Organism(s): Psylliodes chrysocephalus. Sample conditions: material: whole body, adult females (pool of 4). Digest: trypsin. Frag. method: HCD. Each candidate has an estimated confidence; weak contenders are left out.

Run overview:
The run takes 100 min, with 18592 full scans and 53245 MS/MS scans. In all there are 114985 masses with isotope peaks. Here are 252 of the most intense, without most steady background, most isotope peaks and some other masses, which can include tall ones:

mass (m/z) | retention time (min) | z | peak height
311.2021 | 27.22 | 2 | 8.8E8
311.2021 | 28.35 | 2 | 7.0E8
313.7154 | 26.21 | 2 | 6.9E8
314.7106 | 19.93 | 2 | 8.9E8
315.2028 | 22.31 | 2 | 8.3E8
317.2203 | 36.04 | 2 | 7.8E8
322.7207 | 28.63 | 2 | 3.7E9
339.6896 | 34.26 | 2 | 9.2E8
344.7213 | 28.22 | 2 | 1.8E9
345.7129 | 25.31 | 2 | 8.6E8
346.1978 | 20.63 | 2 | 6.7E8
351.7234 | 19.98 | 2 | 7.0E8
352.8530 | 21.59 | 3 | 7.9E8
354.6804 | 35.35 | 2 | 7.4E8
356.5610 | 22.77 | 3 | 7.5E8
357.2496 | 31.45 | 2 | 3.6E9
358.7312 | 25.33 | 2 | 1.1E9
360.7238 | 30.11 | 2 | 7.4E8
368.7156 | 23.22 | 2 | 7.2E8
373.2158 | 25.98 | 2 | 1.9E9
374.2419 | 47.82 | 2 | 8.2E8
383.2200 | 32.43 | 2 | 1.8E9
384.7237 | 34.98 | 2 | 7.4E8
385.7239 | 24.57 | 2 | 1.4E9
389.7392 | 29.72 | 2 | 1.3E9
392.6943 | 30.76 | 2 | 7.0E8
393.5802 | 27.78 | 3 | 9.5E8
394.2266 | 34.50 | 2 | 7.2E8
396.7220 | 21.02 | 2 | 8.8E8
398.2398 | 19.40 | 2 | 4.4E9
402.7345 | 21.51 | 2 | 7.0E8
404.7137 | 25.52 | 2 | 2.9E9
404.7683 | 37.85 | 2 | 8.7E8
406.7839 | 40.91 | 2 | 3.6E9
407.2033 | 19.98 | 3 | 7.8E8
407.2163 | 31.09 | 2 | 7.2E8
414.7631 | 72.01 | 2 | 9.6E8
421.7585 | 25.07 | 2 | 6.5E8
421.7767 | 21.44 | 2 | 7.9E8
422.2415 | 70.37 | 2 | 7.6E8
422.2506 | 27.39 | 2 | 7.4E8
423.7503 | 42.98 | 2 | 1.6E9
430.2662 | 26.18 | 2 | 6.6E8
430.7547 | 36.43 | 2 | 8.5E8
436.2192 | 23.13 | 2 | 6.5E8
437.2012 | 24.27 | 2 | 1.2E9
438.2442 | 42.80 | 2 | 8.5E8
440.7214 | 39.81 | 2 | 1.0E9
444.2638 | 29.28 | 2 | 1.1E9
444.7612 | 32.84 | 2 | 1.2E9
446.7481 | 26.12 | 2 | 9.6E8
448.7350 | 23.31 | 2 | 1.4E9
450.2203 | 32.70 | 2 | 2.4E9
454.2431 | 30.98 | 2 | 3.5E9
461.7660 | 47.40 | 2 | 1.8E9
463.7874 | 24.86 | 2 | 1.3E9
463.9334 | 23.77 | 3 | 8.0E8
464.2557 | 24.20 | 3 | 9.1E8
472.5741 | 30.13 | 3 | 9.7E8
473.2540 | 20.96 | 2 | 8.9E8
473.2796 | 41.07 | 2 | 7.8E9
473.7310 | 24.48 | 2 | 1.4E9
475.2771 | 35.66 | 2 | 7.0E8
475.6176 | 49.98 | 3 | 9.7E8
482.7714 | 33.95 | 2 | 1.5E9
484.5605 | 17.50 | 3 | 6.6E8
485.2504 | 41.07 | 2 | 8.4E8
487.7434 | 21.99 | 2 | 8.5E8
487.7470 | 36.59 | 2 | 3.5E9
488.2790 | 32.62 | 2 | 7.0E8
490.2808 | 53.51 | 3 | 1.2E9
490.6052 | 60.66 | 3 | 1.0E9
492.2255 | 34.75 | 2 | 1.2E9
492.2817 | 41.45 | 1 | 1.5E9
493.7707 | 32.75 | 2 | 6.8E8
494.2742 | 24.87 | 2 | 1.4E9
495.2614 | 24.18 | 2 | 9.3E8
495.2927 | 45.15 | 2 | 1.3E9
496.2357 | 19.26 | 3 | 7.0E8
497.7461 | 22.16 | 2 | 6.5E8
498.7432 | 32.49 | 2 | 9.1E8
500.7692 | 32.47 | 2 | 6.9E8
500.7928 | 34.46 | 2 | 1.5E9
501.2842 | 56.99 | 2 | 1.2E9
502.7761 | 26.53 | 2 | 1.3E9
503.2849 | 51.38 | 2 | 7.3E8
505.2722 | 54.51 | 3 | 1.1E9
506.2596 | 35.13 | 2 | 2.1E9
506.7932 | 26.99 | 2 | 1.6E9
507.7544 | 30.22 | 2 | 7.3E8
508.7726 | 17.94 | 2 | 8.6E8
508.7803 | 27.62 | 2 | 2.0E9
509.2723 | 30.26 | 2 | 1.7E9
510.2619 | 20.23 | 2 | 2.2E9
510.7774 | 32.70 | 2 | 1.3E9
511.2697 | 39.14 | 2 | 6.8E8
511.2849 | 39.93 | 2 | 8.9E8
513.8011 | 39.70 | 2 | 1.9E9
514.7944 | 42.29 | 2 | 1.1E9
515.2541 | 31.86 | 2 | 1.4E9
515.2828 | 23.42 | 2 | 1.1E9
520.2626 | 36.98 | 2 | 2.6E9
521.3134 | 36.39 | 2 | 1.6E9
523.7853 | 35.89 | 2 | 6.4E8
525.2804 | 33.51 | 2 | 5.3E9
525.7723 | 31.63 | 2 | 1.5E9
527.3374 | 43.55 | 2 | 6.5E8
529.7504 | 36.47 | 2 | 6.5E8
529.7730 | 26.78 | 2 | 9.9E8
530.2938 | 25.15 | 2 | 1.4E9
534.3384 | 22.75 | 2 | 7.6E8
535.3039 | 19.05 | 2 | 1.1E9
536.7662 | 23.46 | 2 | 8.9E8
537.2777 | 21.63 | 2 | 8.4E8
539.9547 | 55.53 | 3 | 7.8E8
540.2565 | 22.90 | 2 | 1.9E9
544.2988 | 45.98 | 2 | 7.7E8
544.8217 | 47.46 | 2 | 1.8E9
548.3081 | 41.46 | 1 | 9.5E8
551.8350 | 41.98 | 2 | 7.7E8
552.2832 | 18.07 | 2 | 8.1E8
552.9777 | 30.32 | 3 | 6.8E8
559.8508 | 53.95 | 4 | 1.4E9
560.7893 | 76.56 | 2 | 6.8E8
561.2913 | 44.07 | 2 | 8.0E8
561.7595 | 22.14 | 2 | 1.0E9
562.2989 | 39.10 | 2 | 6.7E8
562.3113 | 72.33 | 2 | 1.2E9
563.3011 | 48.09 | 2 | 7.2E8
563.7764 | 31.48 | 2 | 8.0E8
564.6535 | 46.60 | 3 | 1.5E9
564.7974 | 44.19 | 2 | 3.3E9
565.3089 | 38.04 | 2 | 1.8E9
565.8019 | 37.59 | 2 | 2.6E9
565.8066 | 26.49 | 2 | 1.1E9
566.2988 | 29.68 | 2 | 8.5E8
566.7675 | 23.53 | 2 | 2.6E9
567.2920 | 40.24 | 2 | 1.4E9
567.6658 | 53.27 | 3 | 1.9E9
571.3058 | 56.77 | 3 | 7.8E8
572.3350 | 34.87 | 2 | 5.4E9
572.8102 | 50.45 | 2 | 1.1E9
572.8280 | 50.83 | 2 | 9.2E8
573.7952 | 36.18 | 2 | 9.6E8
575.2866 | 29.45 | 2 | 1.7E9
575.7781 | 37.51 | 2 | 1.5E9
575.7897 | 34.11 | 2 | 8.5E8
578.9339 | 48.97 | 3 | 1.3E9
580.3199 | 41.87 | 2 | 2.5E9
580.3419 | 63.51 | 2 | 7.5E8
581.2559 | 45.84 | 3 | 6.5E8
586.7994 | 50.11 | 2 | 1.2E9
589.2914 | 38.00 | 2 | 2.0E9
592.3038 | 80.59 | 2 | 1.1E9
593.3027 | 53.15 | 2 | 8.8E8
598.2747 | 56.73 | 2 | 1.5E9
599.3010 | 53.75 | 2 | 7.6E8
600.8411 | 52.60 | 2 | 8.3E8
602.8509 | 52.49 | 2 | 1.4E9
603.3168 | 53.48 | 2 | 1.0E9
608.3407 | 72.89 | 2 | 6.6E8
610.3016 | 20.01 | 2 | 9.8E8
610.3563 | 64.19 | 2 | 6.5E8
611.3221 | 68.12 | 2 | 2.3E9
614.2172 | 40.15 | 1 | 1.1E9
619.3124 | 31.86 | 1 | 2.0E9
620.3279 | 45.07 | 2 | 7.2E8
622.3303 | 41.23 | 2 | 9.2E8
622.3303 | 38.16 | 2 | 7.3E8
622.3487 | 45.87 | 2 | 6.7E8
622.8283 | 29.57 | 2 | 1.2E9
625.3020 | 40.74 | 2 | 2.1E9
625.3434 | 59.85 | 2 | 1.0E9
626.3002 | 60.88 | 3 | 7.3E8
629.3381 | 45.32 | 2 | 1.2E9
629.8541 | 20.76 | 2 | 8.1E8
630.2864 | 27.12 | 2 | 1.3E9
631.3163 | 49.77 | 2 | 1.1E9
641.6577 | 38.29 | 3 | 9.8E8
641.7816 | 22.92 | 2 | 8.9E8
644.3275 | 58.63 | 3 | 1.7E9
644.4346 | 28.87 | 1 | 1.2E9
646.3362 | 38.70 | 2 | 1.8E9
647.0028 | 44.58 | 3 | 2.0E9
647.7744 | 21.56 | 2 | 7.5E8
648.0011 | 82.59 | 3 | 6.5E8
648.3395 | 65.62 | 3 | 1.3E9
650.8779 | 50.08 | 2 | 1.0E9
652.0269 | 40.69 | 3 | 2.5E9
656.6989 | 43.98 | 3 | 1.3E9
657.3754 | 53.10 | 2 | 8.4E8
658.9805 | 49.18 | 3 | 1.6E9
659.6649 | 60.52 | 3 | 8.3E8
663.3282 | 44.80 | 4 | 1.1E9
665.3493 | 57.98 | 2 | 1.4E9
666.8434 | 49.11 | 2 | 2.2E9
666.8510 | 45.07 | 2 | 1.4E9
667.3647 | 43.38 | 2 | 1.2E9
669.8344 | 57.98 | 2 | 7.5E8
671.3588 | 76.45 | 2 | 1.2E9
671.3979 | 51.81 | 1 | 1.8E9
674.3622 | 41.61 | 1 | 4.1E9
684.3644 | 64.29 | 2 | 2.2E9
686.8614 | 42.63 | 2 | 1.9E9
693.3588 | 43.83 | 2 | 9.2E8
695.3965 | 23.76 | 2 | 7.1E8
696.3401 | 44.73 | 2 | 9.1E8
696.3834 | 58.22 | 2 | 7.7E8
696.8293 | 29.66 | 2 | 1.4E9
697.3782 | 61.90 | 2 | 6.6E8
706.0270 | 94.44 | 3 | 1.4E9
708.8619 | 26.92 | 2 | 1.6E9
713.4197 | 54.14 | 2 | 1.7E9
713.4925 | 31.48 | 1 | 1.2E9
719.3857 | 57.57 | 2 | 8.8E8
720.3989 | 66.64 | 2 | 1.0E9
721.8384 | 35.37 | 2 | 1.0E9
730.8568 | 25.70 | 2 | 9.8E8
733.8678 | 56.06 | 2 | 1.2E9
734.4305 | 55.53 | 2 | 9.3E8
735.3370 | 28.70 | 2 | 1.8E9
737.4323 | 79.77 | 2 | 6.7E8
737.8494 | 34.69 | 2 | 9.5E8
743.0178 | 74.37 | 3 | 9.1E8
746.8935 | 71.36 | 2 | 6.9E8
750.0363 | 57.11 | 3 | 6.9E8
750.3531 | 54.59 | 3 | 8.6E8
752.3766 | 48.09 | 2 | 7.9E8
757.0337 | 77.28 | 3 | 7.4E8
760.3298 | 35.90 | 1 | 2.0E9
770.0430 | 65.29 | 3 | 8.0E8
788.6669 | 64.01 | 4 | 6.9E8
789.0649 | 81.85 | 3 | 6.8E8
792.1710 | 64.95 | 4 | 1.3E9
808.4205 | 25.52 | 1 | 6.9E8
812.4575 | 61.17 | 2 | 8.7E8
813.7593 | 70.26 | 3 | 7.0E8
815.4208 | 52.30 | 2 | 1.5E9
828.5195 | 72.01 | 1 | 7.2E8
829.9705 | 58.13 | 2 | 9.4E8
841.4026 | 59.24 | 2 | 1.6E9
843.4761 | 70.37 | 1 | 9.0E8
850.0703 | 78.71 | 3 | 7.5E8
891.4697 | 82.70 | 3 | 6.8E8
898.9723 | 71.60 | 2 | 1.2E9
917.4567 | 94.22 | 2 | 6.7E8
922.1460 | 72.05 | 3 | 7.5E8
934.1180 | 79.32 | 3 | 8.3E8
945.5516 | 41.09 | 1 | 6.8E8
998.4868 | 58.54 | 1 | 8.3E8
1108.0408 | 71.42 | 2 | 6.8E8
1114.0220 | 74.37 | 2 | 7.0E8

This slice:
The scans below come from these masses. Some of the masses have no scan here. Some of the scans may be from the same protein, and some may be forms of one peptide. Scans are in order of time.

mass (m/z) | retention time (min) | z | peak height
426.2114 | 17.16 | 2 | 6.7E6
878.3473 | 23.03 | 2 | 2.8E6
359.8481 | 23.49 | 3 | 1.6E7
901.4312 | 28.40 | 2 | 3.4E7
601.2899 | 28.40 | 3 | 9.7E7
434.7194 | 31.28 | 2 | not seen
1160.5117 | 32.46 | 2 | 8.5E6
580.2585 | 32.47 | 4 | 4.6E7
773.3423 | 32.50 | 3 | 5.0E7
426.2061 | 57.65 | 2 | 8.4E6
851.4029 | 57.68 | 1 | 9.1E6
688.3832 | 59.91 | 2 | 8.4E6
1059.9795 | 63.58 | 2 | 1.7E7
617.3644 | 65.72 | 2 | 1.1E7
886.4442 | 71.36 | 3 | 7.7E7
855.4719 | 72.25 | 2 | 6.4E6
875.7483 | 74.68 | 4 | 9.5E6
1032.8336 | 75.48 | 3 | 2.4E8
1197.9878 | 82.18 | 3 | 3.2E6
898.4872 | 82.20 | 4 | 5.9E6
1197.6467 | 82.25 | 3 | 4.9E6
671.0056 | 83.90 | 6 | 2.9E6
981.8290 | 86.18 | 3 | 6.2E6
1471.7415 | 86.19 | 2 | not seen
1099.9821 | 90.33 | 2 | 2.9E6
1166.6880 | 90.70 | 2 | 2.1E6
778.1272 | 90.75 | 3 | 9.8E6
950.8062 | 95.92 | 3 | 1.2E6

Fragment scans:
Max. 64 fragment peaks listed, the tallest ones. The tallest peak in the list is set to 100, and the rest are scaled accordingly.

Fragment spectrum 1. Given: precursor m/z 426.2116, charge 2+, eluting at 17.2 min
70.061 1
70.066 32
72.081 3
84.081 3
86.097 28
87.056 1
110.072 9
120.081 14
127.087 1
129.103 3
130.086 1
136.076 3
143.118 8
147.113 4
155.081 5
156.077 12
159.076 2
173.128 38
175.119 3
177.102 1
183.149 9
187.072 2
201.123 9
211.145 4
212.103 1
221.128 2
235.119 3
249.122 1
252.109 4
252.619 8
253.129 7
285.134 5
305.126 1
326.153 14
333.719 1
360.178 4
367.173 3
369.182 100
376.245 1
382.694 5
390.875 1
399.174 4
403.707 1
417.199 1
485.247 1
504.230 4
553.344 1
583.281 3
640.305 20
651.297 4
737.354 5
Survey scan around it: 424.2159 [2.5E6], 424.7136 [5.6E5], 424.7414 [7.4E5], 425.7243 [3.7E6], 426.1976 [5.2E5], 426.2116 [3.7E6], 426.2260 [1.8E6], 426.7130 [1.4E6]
Peptide: SLFHNPH
Chance of being right: 99%
From: Cytochrome c oxidase subunit (PSYICH_LOCUS3504, A0A9P0G4X6)
Assigned peaks: immonium P 70.066, immonium L/I 86.097, immonium N 87.056, immonium H 110.072, immonium F 120.081, y1+ 156.077, a2+ 173.128, b2+ 201.123, int NP 212.103, y2-H2O+ 235.119, int HN 252.109, y4++ 252.619, y2+ 253.129, int FH 285.134, y5++ 326.153, y3+ 367.173, y6++ 382.694, int FHN 399.174, b4+ 485.247, y4+ 504.230, y5+ 651.297

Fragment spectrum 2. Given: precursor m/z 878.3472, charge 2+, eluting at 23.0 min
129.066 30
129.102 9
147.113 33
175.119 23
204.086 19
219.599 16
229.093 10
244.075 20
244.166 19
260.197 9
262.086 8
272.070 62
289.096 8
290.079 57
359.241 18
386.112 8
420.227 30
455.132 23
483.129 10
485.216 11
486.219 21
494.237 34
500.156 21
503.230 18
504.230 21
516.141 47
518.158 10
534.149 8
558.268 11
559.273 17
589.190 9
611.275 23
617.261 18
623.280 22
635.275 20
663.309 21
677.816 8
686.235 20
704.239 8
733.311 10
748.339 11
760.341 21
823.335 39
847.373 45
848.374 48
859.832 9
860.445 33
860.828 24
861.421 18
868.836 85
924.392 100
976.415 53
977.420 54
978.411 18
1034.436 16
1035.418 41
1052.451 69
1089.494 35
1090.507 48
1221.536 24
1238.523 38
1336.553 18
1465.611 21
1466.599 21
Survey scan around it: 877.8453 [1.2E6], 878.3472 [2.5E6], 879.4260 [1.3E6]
Peptide: EC[Carbamidomethyl]NNWQTC[Carbamidomethyl]NEC[Carbamidomethyl]IK
Chance of being right: 99%
From: Integrin beta (PSYICH_LOCUS2366, A0A9P0G808)
Assigned peaks: y1-H2O+ 129.102, y1+ 147.113, y2+ 260.197, a2+ 262.086, b2-H2O+ 272.070, b2+ 290.079, b3-H2O+ 386.112, y3+ 420.227, b4-H2O+ 500.156, b4+ 518.158, y5+ 663.309, b5-H2O+ 686.235, b5+ 704.239, y6+ 823.335, y7+ 924.392, y8-H2O+ 1034.436, y8-NH3+ 1035.418, y8+ 1052.451, y9+ 1238.523, y11+ 1466.599

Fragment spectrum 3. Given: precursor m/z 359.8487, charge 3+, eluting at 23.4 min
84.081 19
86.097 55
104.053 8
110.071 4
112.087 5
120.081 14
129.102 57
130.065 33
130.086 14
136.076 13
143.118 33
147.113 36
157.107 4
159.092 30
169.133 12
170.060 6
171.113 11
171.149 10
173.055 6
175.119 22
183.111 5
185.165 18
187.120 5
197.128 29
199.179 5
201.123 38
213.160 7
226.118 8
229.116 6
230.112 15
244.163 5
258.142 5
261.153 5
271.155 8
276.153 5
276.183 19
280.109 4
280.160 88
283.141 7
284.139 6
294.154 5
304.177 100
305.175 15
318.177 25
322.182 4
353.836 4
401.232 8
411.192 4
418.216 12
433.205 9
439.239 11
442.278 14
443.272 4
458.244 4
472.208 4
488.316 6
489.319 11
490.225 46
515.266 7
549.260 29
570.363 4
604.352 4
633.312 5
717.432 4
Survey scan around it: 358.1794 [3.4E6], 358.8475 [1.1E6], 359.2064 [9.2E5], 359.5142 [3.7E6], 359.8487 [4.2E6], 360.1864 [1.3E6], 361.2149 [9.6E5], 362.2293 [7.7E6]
Peptide: RFPWGDGNK as its M+1 isotope
Chance of being right: 99%
From: Cytochrome c oxidase subunit (PSYICH_LOCUS3504, A0A9P0G4X6)
Assigned peaks: immonium K-NH3 84.081, immonium R-NH3 112.087, immonium F 120.081, y1-H2O+ 129.102, y1-NH3+ 130.086, y1+ 147.113, immonium W 159.092, y2+ 261.153, a2+ 276.183, b4++ 294.154, b2+ 304.177, y3+ 318.177, precursor-NH3+++ 353.836, b3+ 401.232, y4+ 433.205, y5+ 490.225

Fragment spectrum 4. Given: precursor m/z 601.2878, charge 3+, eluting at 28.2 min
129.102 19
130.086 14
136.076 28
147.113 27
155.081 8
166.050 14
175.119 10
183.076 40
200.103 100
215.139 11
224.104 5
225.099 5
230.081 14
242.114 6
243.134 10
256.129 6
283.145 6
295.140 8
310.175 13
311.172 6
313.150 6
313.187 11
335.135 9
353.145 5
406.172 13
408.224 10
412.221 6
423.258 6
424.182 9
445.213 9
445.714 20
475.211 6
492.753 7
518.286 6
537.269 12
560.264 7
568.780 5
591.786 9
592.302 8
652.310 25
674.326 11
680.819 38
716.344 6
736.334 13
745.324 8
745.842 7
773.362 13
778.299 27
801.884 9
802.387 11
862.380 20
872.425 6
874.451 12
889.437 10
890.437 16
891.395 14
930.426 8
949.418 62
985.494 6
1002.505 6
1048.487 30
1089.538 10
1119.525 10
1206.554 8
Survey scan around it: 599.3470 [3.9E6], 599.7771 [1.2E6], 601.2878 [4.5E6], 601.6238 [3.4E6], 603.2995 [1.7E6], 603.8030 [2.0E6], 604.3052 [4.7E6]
Peptide: AQIEGPSAVSGMHEGGFK
Chance of being right: 99%
From: Cytochrome c oxidase subunit (PSYICH_LOCUS3504, A0A9P0G4X6)
Assigned peaks: y1-H2O+ 129.102, y1-NH3+ 130.086, y1+ 147.113, int GP 155.081, b2-NH3+ 183.076, b2+ 200.103, int IE-CO 215.139, int GPS-H2O 224.104, int GPS 242.114, int IE 243.134, int PSA 256.129, int GPSA 313.150, b3+ 313.187, y4+ 408.224, y9++ 475.211, y5+ 537.269, y11++ 560.264, y13++ 652.310, y6+ 674.326, y14++ 680.819, y15-H2O++ 736.334, b16-H2O++ 745.842, y16++ 801.884, y16++ M+1 802.387, y8+ 862.380, y9+ 949.418, y10+ 1048.487, y11+ 1119.525, y12+ 1206.554

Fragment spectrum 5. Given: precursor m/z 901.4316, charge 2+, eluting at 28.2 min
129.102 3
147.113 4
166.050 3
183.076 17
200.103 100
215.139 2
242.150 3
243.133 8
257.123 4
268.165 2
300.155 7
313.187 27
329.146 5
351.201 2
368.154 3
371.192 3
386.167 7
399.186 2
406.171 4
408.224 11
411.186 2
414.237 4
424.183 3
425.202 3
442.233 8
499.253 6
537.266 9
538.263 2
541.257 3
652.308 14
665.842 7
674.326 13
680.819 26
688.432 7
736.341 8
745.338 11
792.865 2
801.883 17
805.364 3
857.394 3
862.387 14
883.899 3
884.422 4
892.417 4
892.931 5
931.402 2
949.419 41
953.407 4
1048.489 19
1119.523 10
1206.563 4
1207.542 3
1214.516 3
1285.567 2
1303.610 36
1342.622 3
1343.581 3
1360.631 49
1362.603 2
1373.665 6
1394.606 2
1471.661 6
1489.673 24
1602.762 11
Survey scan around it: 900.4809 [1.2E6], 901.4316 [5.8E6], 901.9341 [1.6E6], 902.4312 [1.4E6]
The same neutral mass as scan 4, in a different charge state and at about the same time. The peaks in common include scan 4's y8+, y9+, y10+, y11+, y12+, y13++, y14++ and y16++.
Peptide: AQIEGPSAVSGMHEGGFK
Chance of being right: 99%
From: Cytochrome c oxidase subunit (PSYICH_LOCUS3504, A0A9P0G4X6)
Assigned peaks: y1-H2O+ 129.102, y1+ 147.113, b2-NH3+ 183.076, b2+ 200.103, int IE-CO 215.139, int QI 242.150, int IE 243.133, int IEG 300.155, b3+ 313.187, y3+ 351.201, int QIE 371.192, y4+ 408.224, a4+ 414.237, b4-NH3+ 425.202, b4+ 442.233, b5+ 499.253, y5+ 537.266, y13++ 652.308, y6+ 674.326, y14++ 680.819, y15-H2O++ 736.341, y15++ 745.338, y16++ 801.883, y7+ 805.364, y17-NH3++ 857.394, y8+ 862.387, precursor-H2O++ 892.417, y9-H2O+ 931.402, y9+ 949.419, y10+ 1048.489, y11+ 1119.523, y12+ 1206.563, y13+ 1303.610, y14-H2O+ 1342.622, y14+ 1360.631, y15-H2O+ 1471.661, y15+ 1489.673, y16+ 1602.762

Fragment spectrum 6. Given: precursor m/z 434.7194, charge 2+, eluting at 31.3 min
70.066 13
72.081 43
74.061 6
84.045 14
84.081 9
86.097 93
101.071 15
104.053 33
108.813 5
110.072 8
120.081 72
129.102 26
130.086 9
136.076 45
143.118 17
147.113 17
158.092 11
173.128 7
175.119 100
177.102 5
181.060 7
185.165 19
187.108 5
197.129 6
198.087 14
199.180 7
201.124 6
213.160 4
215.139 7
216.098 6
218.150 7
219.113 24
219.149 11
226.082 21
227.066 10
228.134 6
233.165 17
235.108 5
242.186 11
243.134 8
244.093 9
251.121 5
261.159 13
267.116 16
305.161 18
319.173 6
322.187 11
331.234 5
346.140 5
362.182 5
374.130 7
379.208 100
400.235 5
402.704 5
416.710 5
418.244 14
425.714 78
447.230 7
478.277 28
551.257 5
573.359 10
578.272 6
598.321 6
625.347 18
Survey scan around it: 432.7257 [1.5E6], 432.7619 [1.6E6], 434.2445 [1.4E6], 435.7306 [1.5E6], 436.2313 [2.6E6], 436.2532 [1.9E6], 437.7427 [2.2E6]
Peptide: QDFVGFR
Chance of being right: 99%
From: Integrin beta (PSYICH_LOCUS2366, A0A9P0G808)
Assigned peaks: immonium V 72.081, immonium Q-NH3 84.045, a1+ 101.071, immonium F 120.081, y1-NH3+ 158.092, y1+ 175.119, a2+ 216.098, b2-H2O+ 226.082, b2-NH3+ 227.066, b2+ 244.093, y2-NH3+ 305.161, y2+ 322.187, y3-NH3+ 362.182, b3-NH3+ 374.130, y3+ 379.208, precursor-H2O++ 425.714, y4+ 478.277, y5+ 625.347

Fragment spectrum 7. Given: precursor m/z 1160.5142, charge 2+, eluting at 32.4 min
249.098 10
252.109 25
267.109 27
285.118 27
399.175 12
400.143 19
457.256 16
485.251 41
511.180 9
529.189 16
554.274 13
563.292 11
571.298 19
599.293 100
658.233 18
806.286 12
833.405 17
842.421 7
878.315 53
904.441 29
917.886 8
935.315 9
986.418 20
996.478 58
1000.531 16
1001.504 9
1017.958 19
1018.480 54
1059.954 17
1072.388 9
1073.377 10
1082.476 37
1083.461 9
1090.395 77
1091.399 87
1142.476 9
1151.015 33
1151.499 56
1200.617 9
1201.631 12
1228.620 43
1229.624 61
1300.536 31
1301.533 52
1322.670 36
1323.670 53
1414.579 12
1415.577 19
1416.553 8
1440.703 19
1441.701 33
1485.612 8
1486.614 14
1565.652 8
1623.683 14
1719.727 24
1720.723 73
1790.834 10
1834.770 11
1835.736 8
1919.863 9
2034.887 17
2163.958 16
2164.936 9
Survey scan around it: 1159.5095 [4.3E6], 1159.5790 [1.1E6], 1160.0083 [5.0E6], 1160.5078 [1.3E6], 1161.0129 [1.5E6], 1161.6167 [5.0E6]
Peptide: SLFHNPHANPLPDGYEEDEH as its M+2 isotope
Chance of being right: 95%
Could also be: SLFHNPHAN[Deamidated]PLPDGYEEDEH as its M+1 isotope (5%)
From: Cytochrome c oxidase subunit (PSYICH_LOCUS3504, A0A9P0G4X6)
Assigned peaks (first sequence): int HN 252.109, y2-H2O+ 267.109, y2+ 285.118, int FHN 399.175, y3+ 400.143, a4+ 457.256, b4+ 485.251, y4-H2O+ 511.180, y4+ 529.189, a5+ 571.298, b5+ 599.293, y5+ 658.233, b7+ 833.405, y7+ 878.315, b8+ 904.441, b9+ 1018.480, y9-H2O+ 1072.388, y9+ 1090.395, y9+ M+1 1091.399, b11+ 1228.620, b11+ M+1 1229.624, y11+ 1300.536, y11+ M+1 1301.533, y12+ 1414.579, y12+ M+1 1415.577, b13+ 1440.703, b13+ M+1 1441.701, y13+ 1485.612, y13+ M+1 1486.614, y15+ 1719.727, y15+ M+1 1720.723

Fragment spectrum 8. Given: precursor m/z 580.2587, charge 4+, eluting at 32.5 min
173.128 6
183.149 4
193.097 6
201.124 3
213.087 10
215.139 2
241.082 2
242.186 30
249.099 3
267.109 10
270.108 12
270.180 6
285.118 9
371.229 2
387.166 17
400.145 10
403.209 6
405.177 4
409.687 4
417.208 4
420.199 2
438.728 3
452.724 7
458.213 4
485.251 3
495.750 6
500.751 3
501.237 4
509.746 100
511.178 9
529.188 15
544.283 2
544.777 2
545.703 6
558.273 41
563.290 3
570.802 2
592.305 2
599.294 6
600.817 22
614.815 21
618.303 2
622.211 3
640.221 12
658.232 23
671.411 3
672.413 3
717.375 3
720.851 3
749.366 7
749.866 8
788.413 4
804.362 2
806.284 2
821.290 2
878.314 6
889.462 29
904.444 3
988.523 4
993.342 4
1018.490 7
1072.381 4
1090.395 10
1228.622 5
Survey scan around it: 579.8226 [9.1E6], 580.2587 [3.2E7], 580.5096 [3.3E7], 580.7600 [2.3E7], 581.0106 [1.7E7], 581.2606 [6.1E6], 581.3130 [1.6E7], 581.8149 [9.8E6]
Peptide: SLFHNPHANPLPDGYEEDEH
Chance of being right: 99%
From: Cytochrome c oxidase subunit (PSYICH_LOCUS3504, A0A9P0G4X6)
Assigned peaks: a2+ 173.128, b2+ 201.124, int PD 213.087, y2-H2O+ 267.109, int PDG 270.108, y2+ 285.118, y3+ 400.145, b7++ 417.208, int NPHA 420.199, b8++ 452.724, b4+ 485.251, b9-NH3++ 501.237, b9++ 509.746, y4-H2O+ 511.178, y4+ 529.188, y9++ 545.703, b10++ 558.273, b5+ 599.294, b11++ 614.815, y5-H2O+ 640.221, y5+ 658.232, b13++ 720.851, b14++ 749.366, b14++ M+1 749.866, y6+ 821.290, y7+ 878.314, b8+ 904.444, y8+ 993.342, b9+ 1018.490, y9-H2O+ 1072.381, y9+ 1090.395, b11+ 1228.622

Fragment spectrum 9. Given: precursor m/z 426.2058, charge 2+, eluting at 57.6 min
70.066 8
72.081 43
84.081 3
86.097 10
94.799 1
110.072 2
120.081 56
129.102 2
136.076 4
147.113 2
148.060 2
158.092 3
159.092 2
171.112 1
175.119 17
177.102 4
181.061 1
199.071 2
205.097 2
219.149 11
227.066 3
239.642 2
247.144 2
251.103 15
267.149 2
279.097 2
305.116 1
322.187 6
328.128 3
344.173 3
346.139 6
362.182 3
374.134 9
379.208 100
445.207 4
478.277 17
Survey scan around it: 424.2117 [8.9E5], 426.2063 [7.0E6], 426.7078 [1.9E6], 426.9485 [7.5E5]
Against scan 6, this peptide measures about 17.03 Da lighter. Shared peaks include that scan's y1+, y2+, y3+ and y4+. Moved by the same mass: scan 6's b2+ to 227.066.
Peptide: [Gln->pyro-Glu]-QDFVGFR
Chance of being right: 99%
From: Integrin beta (PSYICH_LOCUS2366, A0A9P0G808)
Assigned peaks: immonium V 72.081, immonium F 120.081, y1-NH3+ 158.092, y1+ 175.119, int GF-CO 177.102, a2+ 199.071, int GF 205.097, int FV-CO 219.149, b2+ 227.066, y4++ 239.642, int FV 247.144, y2+ 322.187, a3+ 346.139, y3-NH3+ 362.182, b3+ 374.134, y3+ 379.208, y4+ 478.277

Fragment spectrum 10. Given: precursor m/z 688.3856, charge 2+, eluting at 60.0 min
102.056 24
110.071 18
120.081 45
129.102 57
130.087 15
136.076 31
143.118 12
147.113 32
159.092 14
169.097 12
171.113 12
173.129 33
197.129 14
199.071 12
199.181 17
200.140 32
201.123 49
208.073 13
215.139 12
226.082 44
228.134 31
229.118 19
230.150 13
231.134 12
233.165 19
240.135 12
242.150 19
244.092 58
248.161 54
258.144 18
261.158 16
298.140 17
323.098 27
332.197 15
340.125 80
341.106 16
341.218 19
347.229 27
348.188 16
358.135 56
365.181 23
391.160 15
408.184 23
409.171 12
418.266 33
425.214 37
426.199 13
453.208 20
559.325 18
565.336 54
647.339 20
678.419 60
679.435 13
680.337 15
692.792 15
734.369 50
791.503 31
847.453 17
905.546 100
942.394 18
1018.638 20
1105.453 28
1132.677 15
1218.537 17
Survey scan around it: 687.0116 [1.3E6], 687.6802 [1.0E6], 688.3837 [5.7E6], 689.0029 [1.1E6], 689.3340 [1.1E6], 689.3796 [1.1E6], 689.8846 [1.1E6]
Peptide: ENNINIIFAVTK
Chance of being right: 99%
From: Integrin beta (PSYICH_LOCUS2366, A0A9P0G808)
Assigned peaks: a1+ 102.056, immonium F 120.081, y1-H2O+ 129.102, y1-NH3+ 130.087, int AV-CO 143.118, y1+ 147.113, int AV 171.113, int VT-CO 173.129, int NI-CO 200.140, int VT 201.123, b2-H2O+ 226.082, int NI 228.134, y2-H2O+ 230.150, y2-NH3+ 231.134, b2+ 244.092, y2+ 248.161, int IFA 332.197, b3-H2O+ 340.125, b3-NH3+ 341.106, int INI 341.218, y3+ 347.229, b3+ 358.135, y4+ 418.266, b4-H2O+ 453.208, y5+ 565.336, y6+ 678.419, b6-H2O+ 680.337, y7+ 791.503, y8+ 905.546, y9+ 1018.638, y10+ 1132.677
Probably mixed in: ADNIDHEFYLISGLESNK [z=3] - y2+ 261.158, y3+ 348.188, y6+ 647.339, y7+ 734.369, y8+ 847.453, b8+ 942.394, b9+ 1105.453, b10+ 1218.537

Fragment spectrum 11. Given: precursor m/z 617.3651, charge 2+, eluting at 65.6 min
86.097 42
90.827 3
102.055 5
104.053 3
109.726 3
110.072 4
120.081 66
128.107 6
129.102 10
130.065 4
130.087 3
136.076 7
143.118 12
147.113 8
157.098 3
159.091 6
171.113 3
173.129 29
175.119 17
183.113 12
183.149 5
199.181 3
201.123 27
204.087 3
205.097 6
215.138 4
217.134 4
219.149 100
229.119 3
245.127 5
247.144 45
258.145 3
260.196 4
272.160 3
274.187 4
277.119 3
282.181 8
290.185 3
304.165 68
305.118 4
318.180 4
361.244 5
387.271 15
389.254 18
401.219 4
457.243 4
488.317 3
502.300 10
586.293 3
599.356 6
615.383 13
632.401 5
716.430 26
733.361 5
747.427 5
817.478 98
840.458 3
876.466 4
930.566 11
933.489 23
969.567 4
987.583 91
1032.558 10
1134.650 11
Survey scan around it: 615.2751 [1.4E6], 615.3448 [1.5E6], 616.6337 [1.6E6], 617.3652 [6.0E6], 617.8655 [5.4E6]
Peptide: VFGITTLDIVR
Chance of being right: 99%
From: Malate dehydrogenase, mitochondrial (PSYICH_LOCUS11375, A0A9P0D411)
Assigned peaks: immonium L/I 86.097, immonium F 120.081, int GI-CO 143.118, int GI 171.113, y1+ 175.119, int LD-CO 201.123, int FG 205.097, int IT 215.138, a2+ 219.149, int LD 229.119, b2+ 247.144, int GIT 272.160, y2+ 274.187, b3+ 304.165, int FGI 318.180, y3+ 387.271, y4+ 502.300, y5+ 615.383, y6+ 716.430, y7+ 817.478, y8+ 930.566, y9-H2O+ 969.567, y9+ 987.583, y10+ 1134.650

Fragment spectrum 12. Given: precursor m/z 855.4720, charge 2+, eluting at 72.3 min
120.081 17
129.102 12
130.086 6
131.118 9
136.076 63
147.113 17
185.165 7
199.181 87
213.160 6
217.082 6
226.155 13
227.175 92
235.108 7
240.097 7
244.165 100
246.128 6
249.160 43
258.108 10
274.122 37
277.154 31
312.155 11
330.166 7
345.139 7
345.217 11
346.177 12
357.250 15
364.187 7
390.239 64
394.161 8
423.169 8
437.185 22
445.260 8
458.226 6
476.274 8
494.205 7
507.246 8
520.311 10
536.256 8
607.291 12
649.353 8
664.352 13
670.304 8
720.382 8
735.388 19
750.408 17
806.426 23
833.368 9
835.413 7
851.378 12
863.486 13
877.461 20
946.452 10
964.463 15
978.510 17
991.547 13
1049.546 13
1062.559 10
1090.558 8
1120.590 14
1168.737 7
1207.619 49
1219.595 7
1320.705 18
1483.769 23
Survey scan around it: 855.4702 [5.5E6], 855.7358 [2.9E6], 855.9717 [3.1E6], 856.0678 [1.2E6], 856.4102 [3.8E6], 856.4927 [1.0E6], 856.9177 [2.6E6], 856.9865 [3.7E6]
Peptide: IIYLSEQLTEYIPK
Chance of being right: 99%
From: Integrin beta (PSYICH_LOCUS2366, A0A9P0G808)
Assigned peaks: y1-H2O+ 129.102, y1-NH3+ 130.086, immonium Y 136.076, y1+ 147.113, a2+ 199.181, int SE 217.082, y2-H2O+ 226.155, b2+ 227.175, int EQ-H2O 240.097, y2+ 244.165, int IY-CO 249.160, int EQ 258.108, int IY 277.154, int LSE-H2O 312.155, int LSE 330.166, int SEQ 345.139, int YLS-H2O 346.177, y3+ 357.250, int YLS 364.187, b3+ 390.239, int TEY 394.161, int LSEQ 458.226, int LTEY 507.246, y4+ 520.311, y5+ 649.353, y6+ 750.408, y7+ 863.486, y8+ 991.547, y9+ 1120.590, y10+ 1207.619, y11+ 1320.705, y12+ 1483.769

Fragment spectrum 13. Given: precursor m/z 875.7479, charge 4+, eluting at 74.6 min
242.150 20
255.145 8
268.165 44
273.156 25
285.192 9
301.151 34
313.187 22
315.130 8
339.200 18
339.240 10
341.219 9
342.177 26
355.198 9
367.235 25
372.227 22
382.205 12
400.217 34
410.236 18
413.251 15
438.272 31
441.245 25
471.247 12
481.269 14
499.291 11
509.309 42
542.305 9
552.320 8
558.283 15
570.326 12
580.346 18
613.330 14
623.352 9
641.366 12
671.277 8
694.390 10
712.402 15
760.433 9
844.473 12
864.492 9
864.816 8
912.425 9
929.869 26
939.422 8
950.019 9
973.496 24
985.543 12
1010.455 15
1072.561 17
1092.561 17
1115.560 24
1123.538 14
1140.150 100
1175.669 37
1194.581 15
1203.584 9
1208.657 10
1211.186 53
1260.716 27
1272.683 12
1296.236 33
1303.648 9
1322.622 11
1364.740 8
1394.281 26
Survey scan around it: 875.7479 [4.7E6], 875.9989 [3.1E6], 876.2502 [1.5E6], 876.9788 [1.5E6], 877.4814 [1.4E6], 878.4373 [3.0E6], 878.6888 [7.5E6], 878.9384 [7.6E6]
Peptide: unassigned

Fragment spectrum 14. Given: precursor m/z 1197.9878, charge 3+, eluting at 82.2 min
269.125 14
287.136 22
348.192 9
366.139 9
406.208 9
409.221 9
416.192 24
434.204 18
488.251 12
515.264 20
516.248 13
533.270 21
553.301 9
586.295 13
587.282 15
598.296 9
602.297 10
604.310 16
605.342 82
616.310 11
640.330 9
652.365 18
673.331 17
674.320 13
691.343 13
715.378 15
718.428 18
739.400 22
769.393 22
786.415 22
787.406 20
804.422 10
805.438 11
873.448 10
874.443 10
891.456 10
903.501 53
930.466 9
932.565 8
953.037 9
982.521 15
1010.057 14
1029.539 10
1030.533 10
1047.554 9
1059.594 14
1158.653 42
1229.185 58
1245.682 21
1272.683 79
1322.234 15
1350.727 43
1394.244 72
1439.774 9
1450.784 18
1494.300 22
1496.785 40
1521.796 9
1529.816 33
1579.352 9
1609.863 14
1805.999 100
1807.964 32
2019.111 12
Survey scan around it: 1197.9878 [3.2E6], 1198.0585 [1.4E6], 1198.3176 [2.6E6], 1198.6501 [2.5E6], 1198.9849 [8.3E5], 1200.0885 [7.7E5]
Peptide: ANTFVASLSGVSPLEVNVPVIGGHSPETIIPVFSR as its M+1 isotope
Chance of being right: 90%
From: Malate dehydrogenase, mitochondrial (PSYICH_LOCUS11375, A0A9P0D411)
Assigned peaks: b3-H2O+ 269.125, b3+ 287.136, int TFV 348.192, a4+ 406.208, y3+ 409.221, b4-H2O+ 416.192, b4+ 434.204, b5-H2O+ 515.264, b5-NH3+ 516.248, b5+ 533.270, int PLEVN 553.301, b6-H2O+ 586.295, b6-NH3+ 587.282, b6+ 604.310, y5+ 605.342, int PLEVNV 652.365, b7-H2O+ 673.331, b7-NH3+ 674.320, b7+ 691.343, y6+ 718.428, b8-H2O+ 786.415, b8-NH3+ 787.406, b8+ 804.422, y15++ 805.438, b9-H2O+ 873.448, b9-NH3+ 874.443, b9+ 891.456, y17++ 903.501, b10-H2O+ 930.466, y8+ 932.565, y18++ 953.037, y19++ 1010.057, b11-H2O+ 1029.539, b11-NH3+ 1030.533, b11+ 1047.554, y20++ 1059.594, y10+ 1158.653, y23++ 1229.185, y11+ 1245.682, y24++ 1272.683, y25++ 1322.234, y26++ 1350.727, y27++ 1394.244, y13+ 1439.774, y28++ 1450.784, y29++ 1494.300, y14+ 1496.785, y30++ 1529.816, y31++ 1579.352, y15+ 1609.863, y17+ 1805.999, y19+ 2019.111

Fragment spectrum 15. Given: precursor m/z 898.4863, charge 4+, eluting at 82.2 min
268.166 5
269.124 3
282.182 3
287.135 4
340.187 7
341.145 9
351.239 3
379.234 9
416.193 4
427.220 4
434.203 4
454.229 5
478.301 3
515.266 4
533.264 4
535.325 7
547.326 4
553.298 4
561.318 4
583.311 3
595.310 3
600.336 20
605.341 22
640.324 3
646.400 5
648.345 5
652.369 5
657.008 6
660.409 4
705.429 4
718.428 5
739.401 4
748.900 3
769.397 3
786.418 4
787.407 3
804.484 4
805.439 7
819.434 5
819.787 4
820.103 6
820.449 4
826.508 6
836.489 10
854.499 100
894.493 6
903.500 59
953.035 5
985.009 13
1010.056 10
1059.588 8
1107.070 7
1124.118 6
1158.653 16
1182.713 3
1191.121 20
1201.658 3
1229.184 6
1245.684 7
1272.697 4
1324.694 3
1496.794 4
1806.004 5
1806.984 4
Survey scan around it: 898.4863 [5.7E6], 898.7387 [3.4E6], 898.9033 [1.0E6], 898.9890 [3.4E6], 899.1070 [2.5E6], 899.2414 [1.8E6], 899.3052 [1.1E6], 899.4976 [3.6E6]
Peptide: ANTFVASLSGVSPLEVNVPVIGGHSPETIIPVFSR
Chance of being right: 90%
From: Malate dehydrogenase, mitochondrial (PSYICH_LOCUS11375, A0A9P0D411)
Assigned peaks: b3-H2O+ 269.124, b3+ 287.135, int PLE 340.187, b4-H2O+ 416.193, int SPLE 427.220, b4+ 434.203, b5-H2O+ 515.266, b5+ 533.264, int PLEVN 553.298, int PVIGGH 561.318, y5+ 605.341, int PLEVNV 652.369, y6+ 718.428, y14++ 748.900, b8-H2O+ 786.418, b8-NH3+ 787.407, y15++ 805.439, y23+++ 819.787, y17-H2O++ 894.493, y17++ 903.500, y18++ 953.035, y19++ 1010.056, y20++ 1059.588, y21++ 1124.118, y10+ 1158.653, y23++ 1229.184, y11+ 1245.684, y24++ 1272.697, y14+ 1496.794, y17+ 1806.004

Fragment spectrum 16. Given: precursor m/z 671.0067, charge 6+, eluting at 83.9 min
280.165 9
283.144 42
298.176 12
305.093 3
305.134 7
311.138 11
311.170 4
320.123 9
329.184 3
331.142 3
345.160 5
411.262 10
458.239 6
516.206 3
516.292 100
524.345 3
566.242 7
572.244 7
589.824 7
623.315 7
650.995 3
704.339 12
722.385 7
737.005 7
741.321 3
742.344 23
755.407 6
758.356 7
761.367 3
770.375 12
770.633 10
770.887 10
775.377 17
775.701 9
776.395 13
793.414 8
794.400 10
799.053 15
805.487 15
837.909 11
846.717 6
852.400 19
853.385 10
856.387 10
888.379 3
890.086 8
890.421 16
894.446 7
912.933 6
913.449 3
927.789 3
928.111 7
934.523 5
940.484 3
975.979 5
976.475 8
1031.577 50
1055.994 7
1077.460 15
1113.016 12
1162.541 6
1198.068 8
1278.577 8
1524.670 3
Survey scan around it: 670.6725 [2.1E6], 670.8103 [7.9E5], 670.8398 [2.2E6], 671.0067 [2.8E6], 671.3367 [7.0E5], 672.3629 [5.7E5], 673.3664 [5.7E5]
Peptide: NLTFFVAFPSIILC[Carbamidomethyl]AVNC[Carbamidomethyl]YLSHQSGHHERPEFVK as its M+3 isotope
Chance of being right: 90%
From: Cytochrome c oxidase subunit (PSYICH_LOCUS3504, A0A9P0G4X6)
Assigned peaks: int PSI-H2O 280.165, int PSI 298.176, b3-H2O+ 311.170, b3+ 329.184, int C[Carbamidomethyl]AV 331.142, int LC[Carbamidomethyl]A 345.160, int PSII 411.262, b4-H2O+ 458.239, int PSIIL 524.345, b5+ 623.315, y16+++ 650.995, y17+++ 704.339, b6+ 722.385, y18+++ 742.344, y19+++ 775.377, b7-NH3+ 776.395, b7+ 793.414, y13++ 794.400, y20+++ 799.053, y14++ 837.909, y21+++ 852.400, y22+++ 890.086, y22+++ M+1 890.421, y15++ 894.446, y23+++ 927.789, b8+ 940.484, y16++ 975.979, y16++ M+1 976.475, y17++ 1055.994, y18++ 1113.016, y19++ 1162.541, y20++ 1198.068

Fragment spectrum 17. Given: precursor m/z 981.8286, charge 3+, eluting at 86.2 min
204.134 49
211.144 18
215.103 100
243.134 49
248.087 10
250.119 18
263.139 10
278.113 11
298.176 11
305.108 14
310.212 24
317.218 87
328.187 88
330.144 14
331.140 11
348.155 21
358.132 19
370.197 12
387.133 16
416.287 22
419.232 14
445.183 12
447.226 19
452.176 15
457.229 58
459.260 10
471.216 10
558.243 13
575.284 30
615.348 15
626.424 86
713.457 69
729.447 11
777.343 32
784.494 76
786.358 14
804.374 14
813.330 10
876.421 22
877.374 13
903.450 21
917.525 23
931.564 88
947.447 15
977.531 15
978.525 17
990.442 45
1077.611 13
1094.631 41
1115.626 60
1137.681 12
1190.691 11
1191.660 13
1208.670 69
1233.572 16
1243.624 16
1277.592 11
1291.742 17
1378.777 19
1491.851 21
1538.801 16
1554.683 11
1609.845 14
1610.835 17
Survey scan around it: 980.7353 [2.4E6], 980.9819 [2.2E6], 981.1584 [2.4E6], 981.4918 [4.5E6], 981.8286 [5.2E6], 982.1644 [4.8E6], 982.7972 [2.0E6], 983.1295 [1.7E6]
Peptide: DVIEPSYVQSDVAC[Carbamidomethyl]GINYFASPLVLGK as its M+2 isotope
Chance of being right: 99%
From: Malate dehydrogenase, mitochondrial (PSYICH_LOCUS11375, A0A9P0D411)
Assigned peaks: y2+ 204.134, int PL 211.144, b2+ 215.103, int IE 243.134, int NY-CO 250.119, int YV 263.139, int NY 278.113, int SPL 298.176, int PLV 310.212, y3+ 317.218, b3+ 328.187, int PSY-H2O 330.144, int PSY 348.155, y4+ 416.287, int C[Carbamidomethyl]GIN 445.183, int PSYV 447.226, b4+ 457.229, int PSYVQ 575.284, y6+ 626.424, y7+ 713.457, y8+ 784.494, b7+ 804.374, b8+ 903.450, y9+ 931.564, y10-NH3+ 1077.611, y10+ 1094.631, y11+ 1208.670, b11+ 1233.572, y13+ 1378.777, y14+ 1538.801, y15+ 1609.845, y15+ M+1 1610.835

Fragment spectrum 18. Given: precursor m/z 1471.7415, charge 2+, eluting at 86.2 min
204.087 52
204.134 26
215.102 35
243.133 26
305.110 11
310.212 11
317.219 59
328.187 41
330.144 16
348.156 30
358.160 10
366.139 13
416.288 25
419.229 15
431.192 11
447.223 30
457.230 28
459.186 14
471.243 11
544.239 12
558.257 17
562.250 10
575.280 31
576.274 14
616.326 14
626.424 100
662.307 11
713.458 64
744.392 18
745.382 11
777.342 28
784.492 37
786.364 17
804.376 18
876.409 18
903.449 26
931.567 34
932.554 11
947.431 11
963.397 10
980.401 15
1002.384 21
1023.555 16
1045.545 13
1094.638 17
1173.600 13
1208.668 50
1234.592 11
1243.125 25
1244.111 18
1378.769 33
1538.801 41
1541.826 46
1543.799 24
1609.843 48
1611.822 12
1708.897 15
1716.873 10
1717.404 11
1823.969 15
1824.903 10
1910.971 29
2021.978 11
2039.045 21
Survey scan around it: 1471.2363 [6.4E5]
Peptide: DVIEPSYVQSDVAC[Carbamidomethyl]GINYFASPLVLGK as its M+1 isotope
Chance of being right: 99%
From: Malate dehydrogenase, mitochondrial (PSYICH_LOCUS11375, A0A9P0D411)
Assigned peaks: y2+ 204.134, b2+ 215.102, int IE 243.133, int PLV 310.212, y3+ 317.219, b3+ 328.187, int PSY-H2O 330.144, int PSY 348.156, y4+ 416.288, int PSYV 447.223, b4+ 457.230, int PSYVQ 575.280, y6+ 626.424, y7+ 713.458, y8+ 784.492, b7-H2O+ 786.364, b7+ 804.376, b8+ 903.449, y9+ 931.567, y10+ 1094.638, y11+ 1208.668, y23++ 1243.125, y13+ 1378.769, y14+ 1538.801, y15+ 1609.843, y16+ 1708.897, y18+ 1910.971, y19-NH3+ 2021.978, y19+ 2039.045

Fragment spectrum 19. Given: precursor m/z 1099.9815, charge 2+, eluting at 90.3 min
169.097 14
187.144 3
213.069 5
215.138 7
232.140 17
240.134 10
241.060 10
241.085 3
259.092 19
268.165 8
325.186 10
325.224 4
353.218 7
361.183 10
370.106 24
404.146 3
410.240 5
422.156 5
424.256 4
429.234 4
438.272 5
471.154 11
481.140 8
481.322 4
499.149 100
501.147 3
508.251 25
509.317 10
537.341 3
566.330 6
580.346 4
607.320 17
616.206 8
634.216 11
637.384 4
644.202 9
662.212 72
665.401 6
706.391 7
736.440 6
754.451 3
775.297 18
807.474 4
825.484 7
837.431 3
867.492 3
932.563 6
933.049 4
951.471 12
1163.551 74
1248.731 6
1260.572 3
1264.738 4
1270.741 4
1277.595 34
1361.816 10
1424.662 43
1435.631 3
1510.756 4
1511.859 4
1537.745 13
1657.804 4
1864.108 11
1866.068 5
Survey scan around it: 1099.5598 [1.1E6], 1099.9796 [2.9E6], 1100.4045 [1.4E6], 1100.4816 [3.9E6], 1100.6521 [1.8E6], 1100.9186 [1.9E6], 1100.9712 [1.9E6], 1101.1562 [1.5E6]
Peptide: C[Pyro-carbamidomethyl]PEEYIFNPDNMVVFEGR
Chance of being right: 75%
From: Integrin beta (PSYICH_LOCUS2366, A0A9P0G808), if the peptide is right
Assigned peaks: a2+ 213.069, y2+ 232.140, int EE 259.092, y3+ 361.183, b3+ 370.106, int EEY-H2O 404.146, int EEY 422.156, a4+ 471.154, b4-H2O+ 481.140, b4+ 499.149, y4+ 508.251, y5+ 607.320, a5+ 634.216, b5-H2O+ 644.202, b5+ 662.212, y6+ 706.391, b6+ 775.297, y7+ 837.431, y8+ 951.471, y10+ 1163.551, y11-NH3+ 1260.572, y11+ 1277.595, y12+ 1424.662, y13+ 1537.745

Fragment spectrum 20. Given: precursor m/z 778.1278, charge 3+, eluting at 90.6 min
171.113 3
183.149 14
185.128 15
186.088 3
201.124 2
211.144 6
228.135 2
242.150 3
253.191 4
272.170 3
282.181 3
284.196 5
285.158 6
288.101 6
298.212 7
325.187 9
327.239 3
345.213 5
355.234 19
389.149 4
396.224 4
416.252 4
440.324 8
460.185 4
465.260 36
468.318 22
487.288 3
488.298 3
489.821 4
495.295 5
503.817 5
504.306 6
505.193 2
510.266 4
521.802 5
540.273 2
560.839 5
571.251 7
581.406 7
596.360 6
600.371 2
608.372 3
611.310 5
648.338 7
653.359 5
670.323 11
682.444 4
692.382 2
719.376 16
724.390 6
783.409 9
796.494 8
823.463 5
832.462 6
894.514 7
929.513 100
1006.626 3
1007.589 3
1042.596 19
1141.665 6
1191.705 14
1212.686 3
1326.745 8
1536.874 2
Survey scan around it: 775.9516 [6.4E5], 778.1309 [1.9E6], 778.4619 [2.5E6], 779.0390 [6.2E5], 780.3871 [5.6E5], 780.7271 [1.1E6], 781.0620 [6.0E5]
Peptide: ALIGIITNPINAVIPIAC[Carbamidomethyl]EVLK
Chance of being right: 99%
From: Malate dehydrogenase, mitochondrial (PSYICH_LOCUS11375, A0A9P0D411)
Assigned peaks: int IG 171.113, int PI-CO 183.149, b2+ 185.128, int NA 186.088, int PI 211.144, int IN 228.135, int PIA 282.181, int LIG 284.196, int NAV 285.158, b3+ 298.212, int NPI 325.187, a4+ 327.239, b4+ 355.234, int C[Carbamidomethyl]EV 389.149, int PINA 396.224, a5+ 440.324, int AC[Carbamidomethyl]EV 460.185, y8++ 465.260, b5+ 468.318, int PINAV 495.295, y9++ 521.802, int PIAC[Carbamidomethyl]E 571.251, b6+ 581.406, y5+ 648.338, int PIAC[Carbamidomethyl]EV 670.323, b7+ 682.444, y6+ 719.376, b8+ 796.494, y7+ 832.462, y8+ 929.513, b10+ 1006.626, y9+ 1042.596, y10+ 1141.665, b12+ 1191.705, y12+ 1326.745, y14+ 1536.874

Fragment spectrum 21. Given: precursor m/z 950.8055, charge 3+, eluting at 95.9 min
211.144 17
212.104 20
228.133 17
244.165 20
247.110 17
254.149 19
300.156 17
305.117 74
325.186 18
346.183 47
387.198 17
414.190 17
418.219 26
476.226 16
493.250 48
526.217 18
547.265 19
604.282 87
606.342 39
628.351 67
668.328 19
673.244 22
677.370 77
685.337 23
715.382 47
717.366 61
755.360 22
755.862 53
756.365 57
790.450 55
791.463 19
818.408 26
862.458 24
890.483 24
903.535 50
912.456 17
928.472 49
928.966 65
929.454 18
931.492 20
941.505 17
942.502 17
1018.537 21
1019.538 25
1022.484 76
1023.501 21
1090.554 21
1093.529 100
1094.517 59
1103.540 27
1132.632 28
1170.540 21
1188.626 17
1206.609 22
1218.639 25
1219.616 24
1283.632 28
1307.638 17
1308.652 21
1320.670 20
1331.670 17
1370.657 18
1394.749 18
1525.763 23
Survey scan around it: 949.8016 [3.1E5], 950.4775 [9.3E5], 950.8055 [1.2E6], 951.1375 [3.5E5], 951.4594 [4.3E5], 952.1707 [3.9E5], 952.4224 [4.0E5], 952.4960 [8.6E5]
Peptide: SGSLSPLN[Deamidated]GGLDALMQTLAC[Carbamidomethyl]FSPIGWR as its M+1 isotope
Chance of being right: 90%
From: Integrin beta (PSYICH_LOCUS2366, A0A9P0G808)
Assigned peaks: int GGL 228.133, int LDA 300.156, b5-H2O+ 414.190, y3+ 418.219, y9++ 547.265, y5+ 628.351, y6+ 715.382, y7+ 862.458, y8+ 1022.484, y9+ 1093.529, y10+ 1206.609, b14+ 1283.632, y11+ 1307.638, y11+ M+1 1308.652

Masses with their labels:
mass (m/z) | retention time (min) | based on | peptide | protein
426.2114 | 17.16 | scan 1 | SLFHNPH | Cytochrome c oxidase subunit (A0A9P0G4X6)
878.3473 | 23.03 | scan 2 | EC[Carbamidomethyl]NNWQTC[Carbamidomethyl]NEC[Carbamidomethyl]IK | Integrin beta (A0A9P0G808)
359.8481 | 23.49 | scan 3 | RFPWGDGNK as its M+1 isotope | Cytochrome c oxidase subunit (A0A9P0G4X6)
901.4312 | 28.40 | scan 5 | AQIEGPSAVSGMHEGGFK | Cytochrome c oxidase subunit (A0A9P0G4X6)
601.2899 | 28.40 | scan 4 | AQIEGPSAVSGMHEGGFK | Cytochrome c oxidase subunit (A0A9P0G4X6)
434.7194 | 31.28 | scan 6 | QDFVGFR | Integrin beta (A0A9P0G808)
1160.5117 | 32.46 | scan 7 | SLFHNPHANPLPDGYEEDEH as its M+2 isotope | Cytochrome c oxidase subunit (A0A9P0G4X6)
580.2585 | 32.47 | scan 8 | SLFHNPHANPLPDGYEEDEH | Cytochrome c oxidase subunit (A0A9P0G4X6)
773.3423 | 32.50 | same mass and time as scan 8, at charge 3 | SLFHNPHANPLPDGYEEDEH | Cytochrome c oxidase subunit (A0A9P0G4X6)
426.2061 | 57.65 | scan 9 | [Gln->pyro-Glu]-QDFVGFR | Integrin beta (A0A9P0G808)
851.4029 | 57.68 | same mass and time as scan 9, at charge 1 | [Gln->pyro-Glu]-QDFVGFR | Integrin beta (A0A9P0G808)
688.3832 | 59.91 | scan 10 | ENNINIIFAVTK | Integrin beta (A0A9P0G808)
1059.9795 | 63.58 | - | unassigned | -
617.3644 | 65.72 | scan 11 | VFGITTLDIVR | Malate dehydrogenase, mitochondrial (A0A9P0D411)
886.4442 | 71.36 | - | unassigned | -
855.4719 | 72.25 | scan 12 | IIYLSEQLTEYIPK | Integrin beta (A0A9P0G808)
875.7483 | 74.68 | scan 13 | unassigned | -
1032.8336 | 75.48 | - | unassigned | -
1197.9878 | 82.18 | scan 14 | ANTFVASLSGVSPLEVNVPVIGGHSPETIIPVFSR as its M+1 isotope | Malate dehydrogenase, mitochondrial (A0A9P0D411)
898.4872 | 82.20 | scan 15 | ANTFVASLSGVSPLEVNVPVIGGHSPETIIPVFSR | Malate dehydrogenase, mitochondrial (A0A9P0D411)
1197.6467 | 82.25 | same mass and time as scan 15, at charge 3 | ANTFVASLSGVSPLEVNVPVIGGHSPETIIPVFSR | Malate dehydrogenase, mitochondrial (A0A9P0D411)
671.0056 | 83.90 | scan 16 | NLTFFVAFPSIILC[Carbamidomethyl]AVNC[Carbamidomethyl]YLSHQSGHHERPEFVK as its M+3 isotope | Cytochrome c oxidase subunit (A0A9P0G4X6)
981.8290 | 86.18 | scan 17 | DVIEPSYVQSDVAC[Carbamidomethyl]GINYFASPLVLGK as its M+2 isotope | Malate dehydrogenase, mitochondrial (A0A9P0D411)
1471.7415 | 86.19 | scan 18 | DVIEPSYVQSDVAC[Carbamidomethyl]GINYFASPLVLGK as its M+1 isotope | Malate dehydrogenase, mitochondrial (A0A9P0D411)
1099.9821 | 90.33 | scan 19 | C[Pyro-carbamidomethyl]PEEYIFNPDNMVVFEGR (uncertain) | Integrin beta (A0A9P0G808), if the peptide is right
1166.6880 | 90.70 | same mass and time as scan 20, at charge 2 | ALIGIITNPINAVIPIAC[Carbamidomethyl]EVLK | Malate dehydrogenase, mitochondrial (A0A9P0D411)
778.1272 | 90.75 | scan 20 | ALIGIITNPINAVIPIAC[Carbamidomethyl]EVLK | Malate dehydrogenase, mitochondrial (A0A9P0D411)
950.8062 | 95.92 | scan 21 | SGSLSPLN[Deamidated]GGLDALMQTLAC[Carbamidomethyl]FSPIGWR as its M+1 isotope | Integrin beta (A0A9P0G808)

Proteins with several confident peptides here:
- Scans 1, 3, 4, 5, 7, 8 and 16: 5 peptides of Cytochrome c oxidase subunit (PSYICH_LOCUS3504, A0A9P0G4X6). These scans cover residues 21-38, 42-75 and 85-113 of its 113 residues.
- Scans 2, 6, 9, 10, 12 and 21: 5 peptides of Integrin beta (PSYICH_LOCUS2366, A0A9P0G808). These scans cover residues 23-35, 45-51, 141-154, 218-244 and 305-316 of its 564 residues. Scan 19 may belong here too.
- Scans 11, 14, 15, 17, 18 and 20: 4 peptides of Malate dehydrogenase, mitochondrial (PSYICH_LOCUS11375, A0A9P0D411). These scans cover residues 143-164, 174-219 and 336-362 of its 402 residues.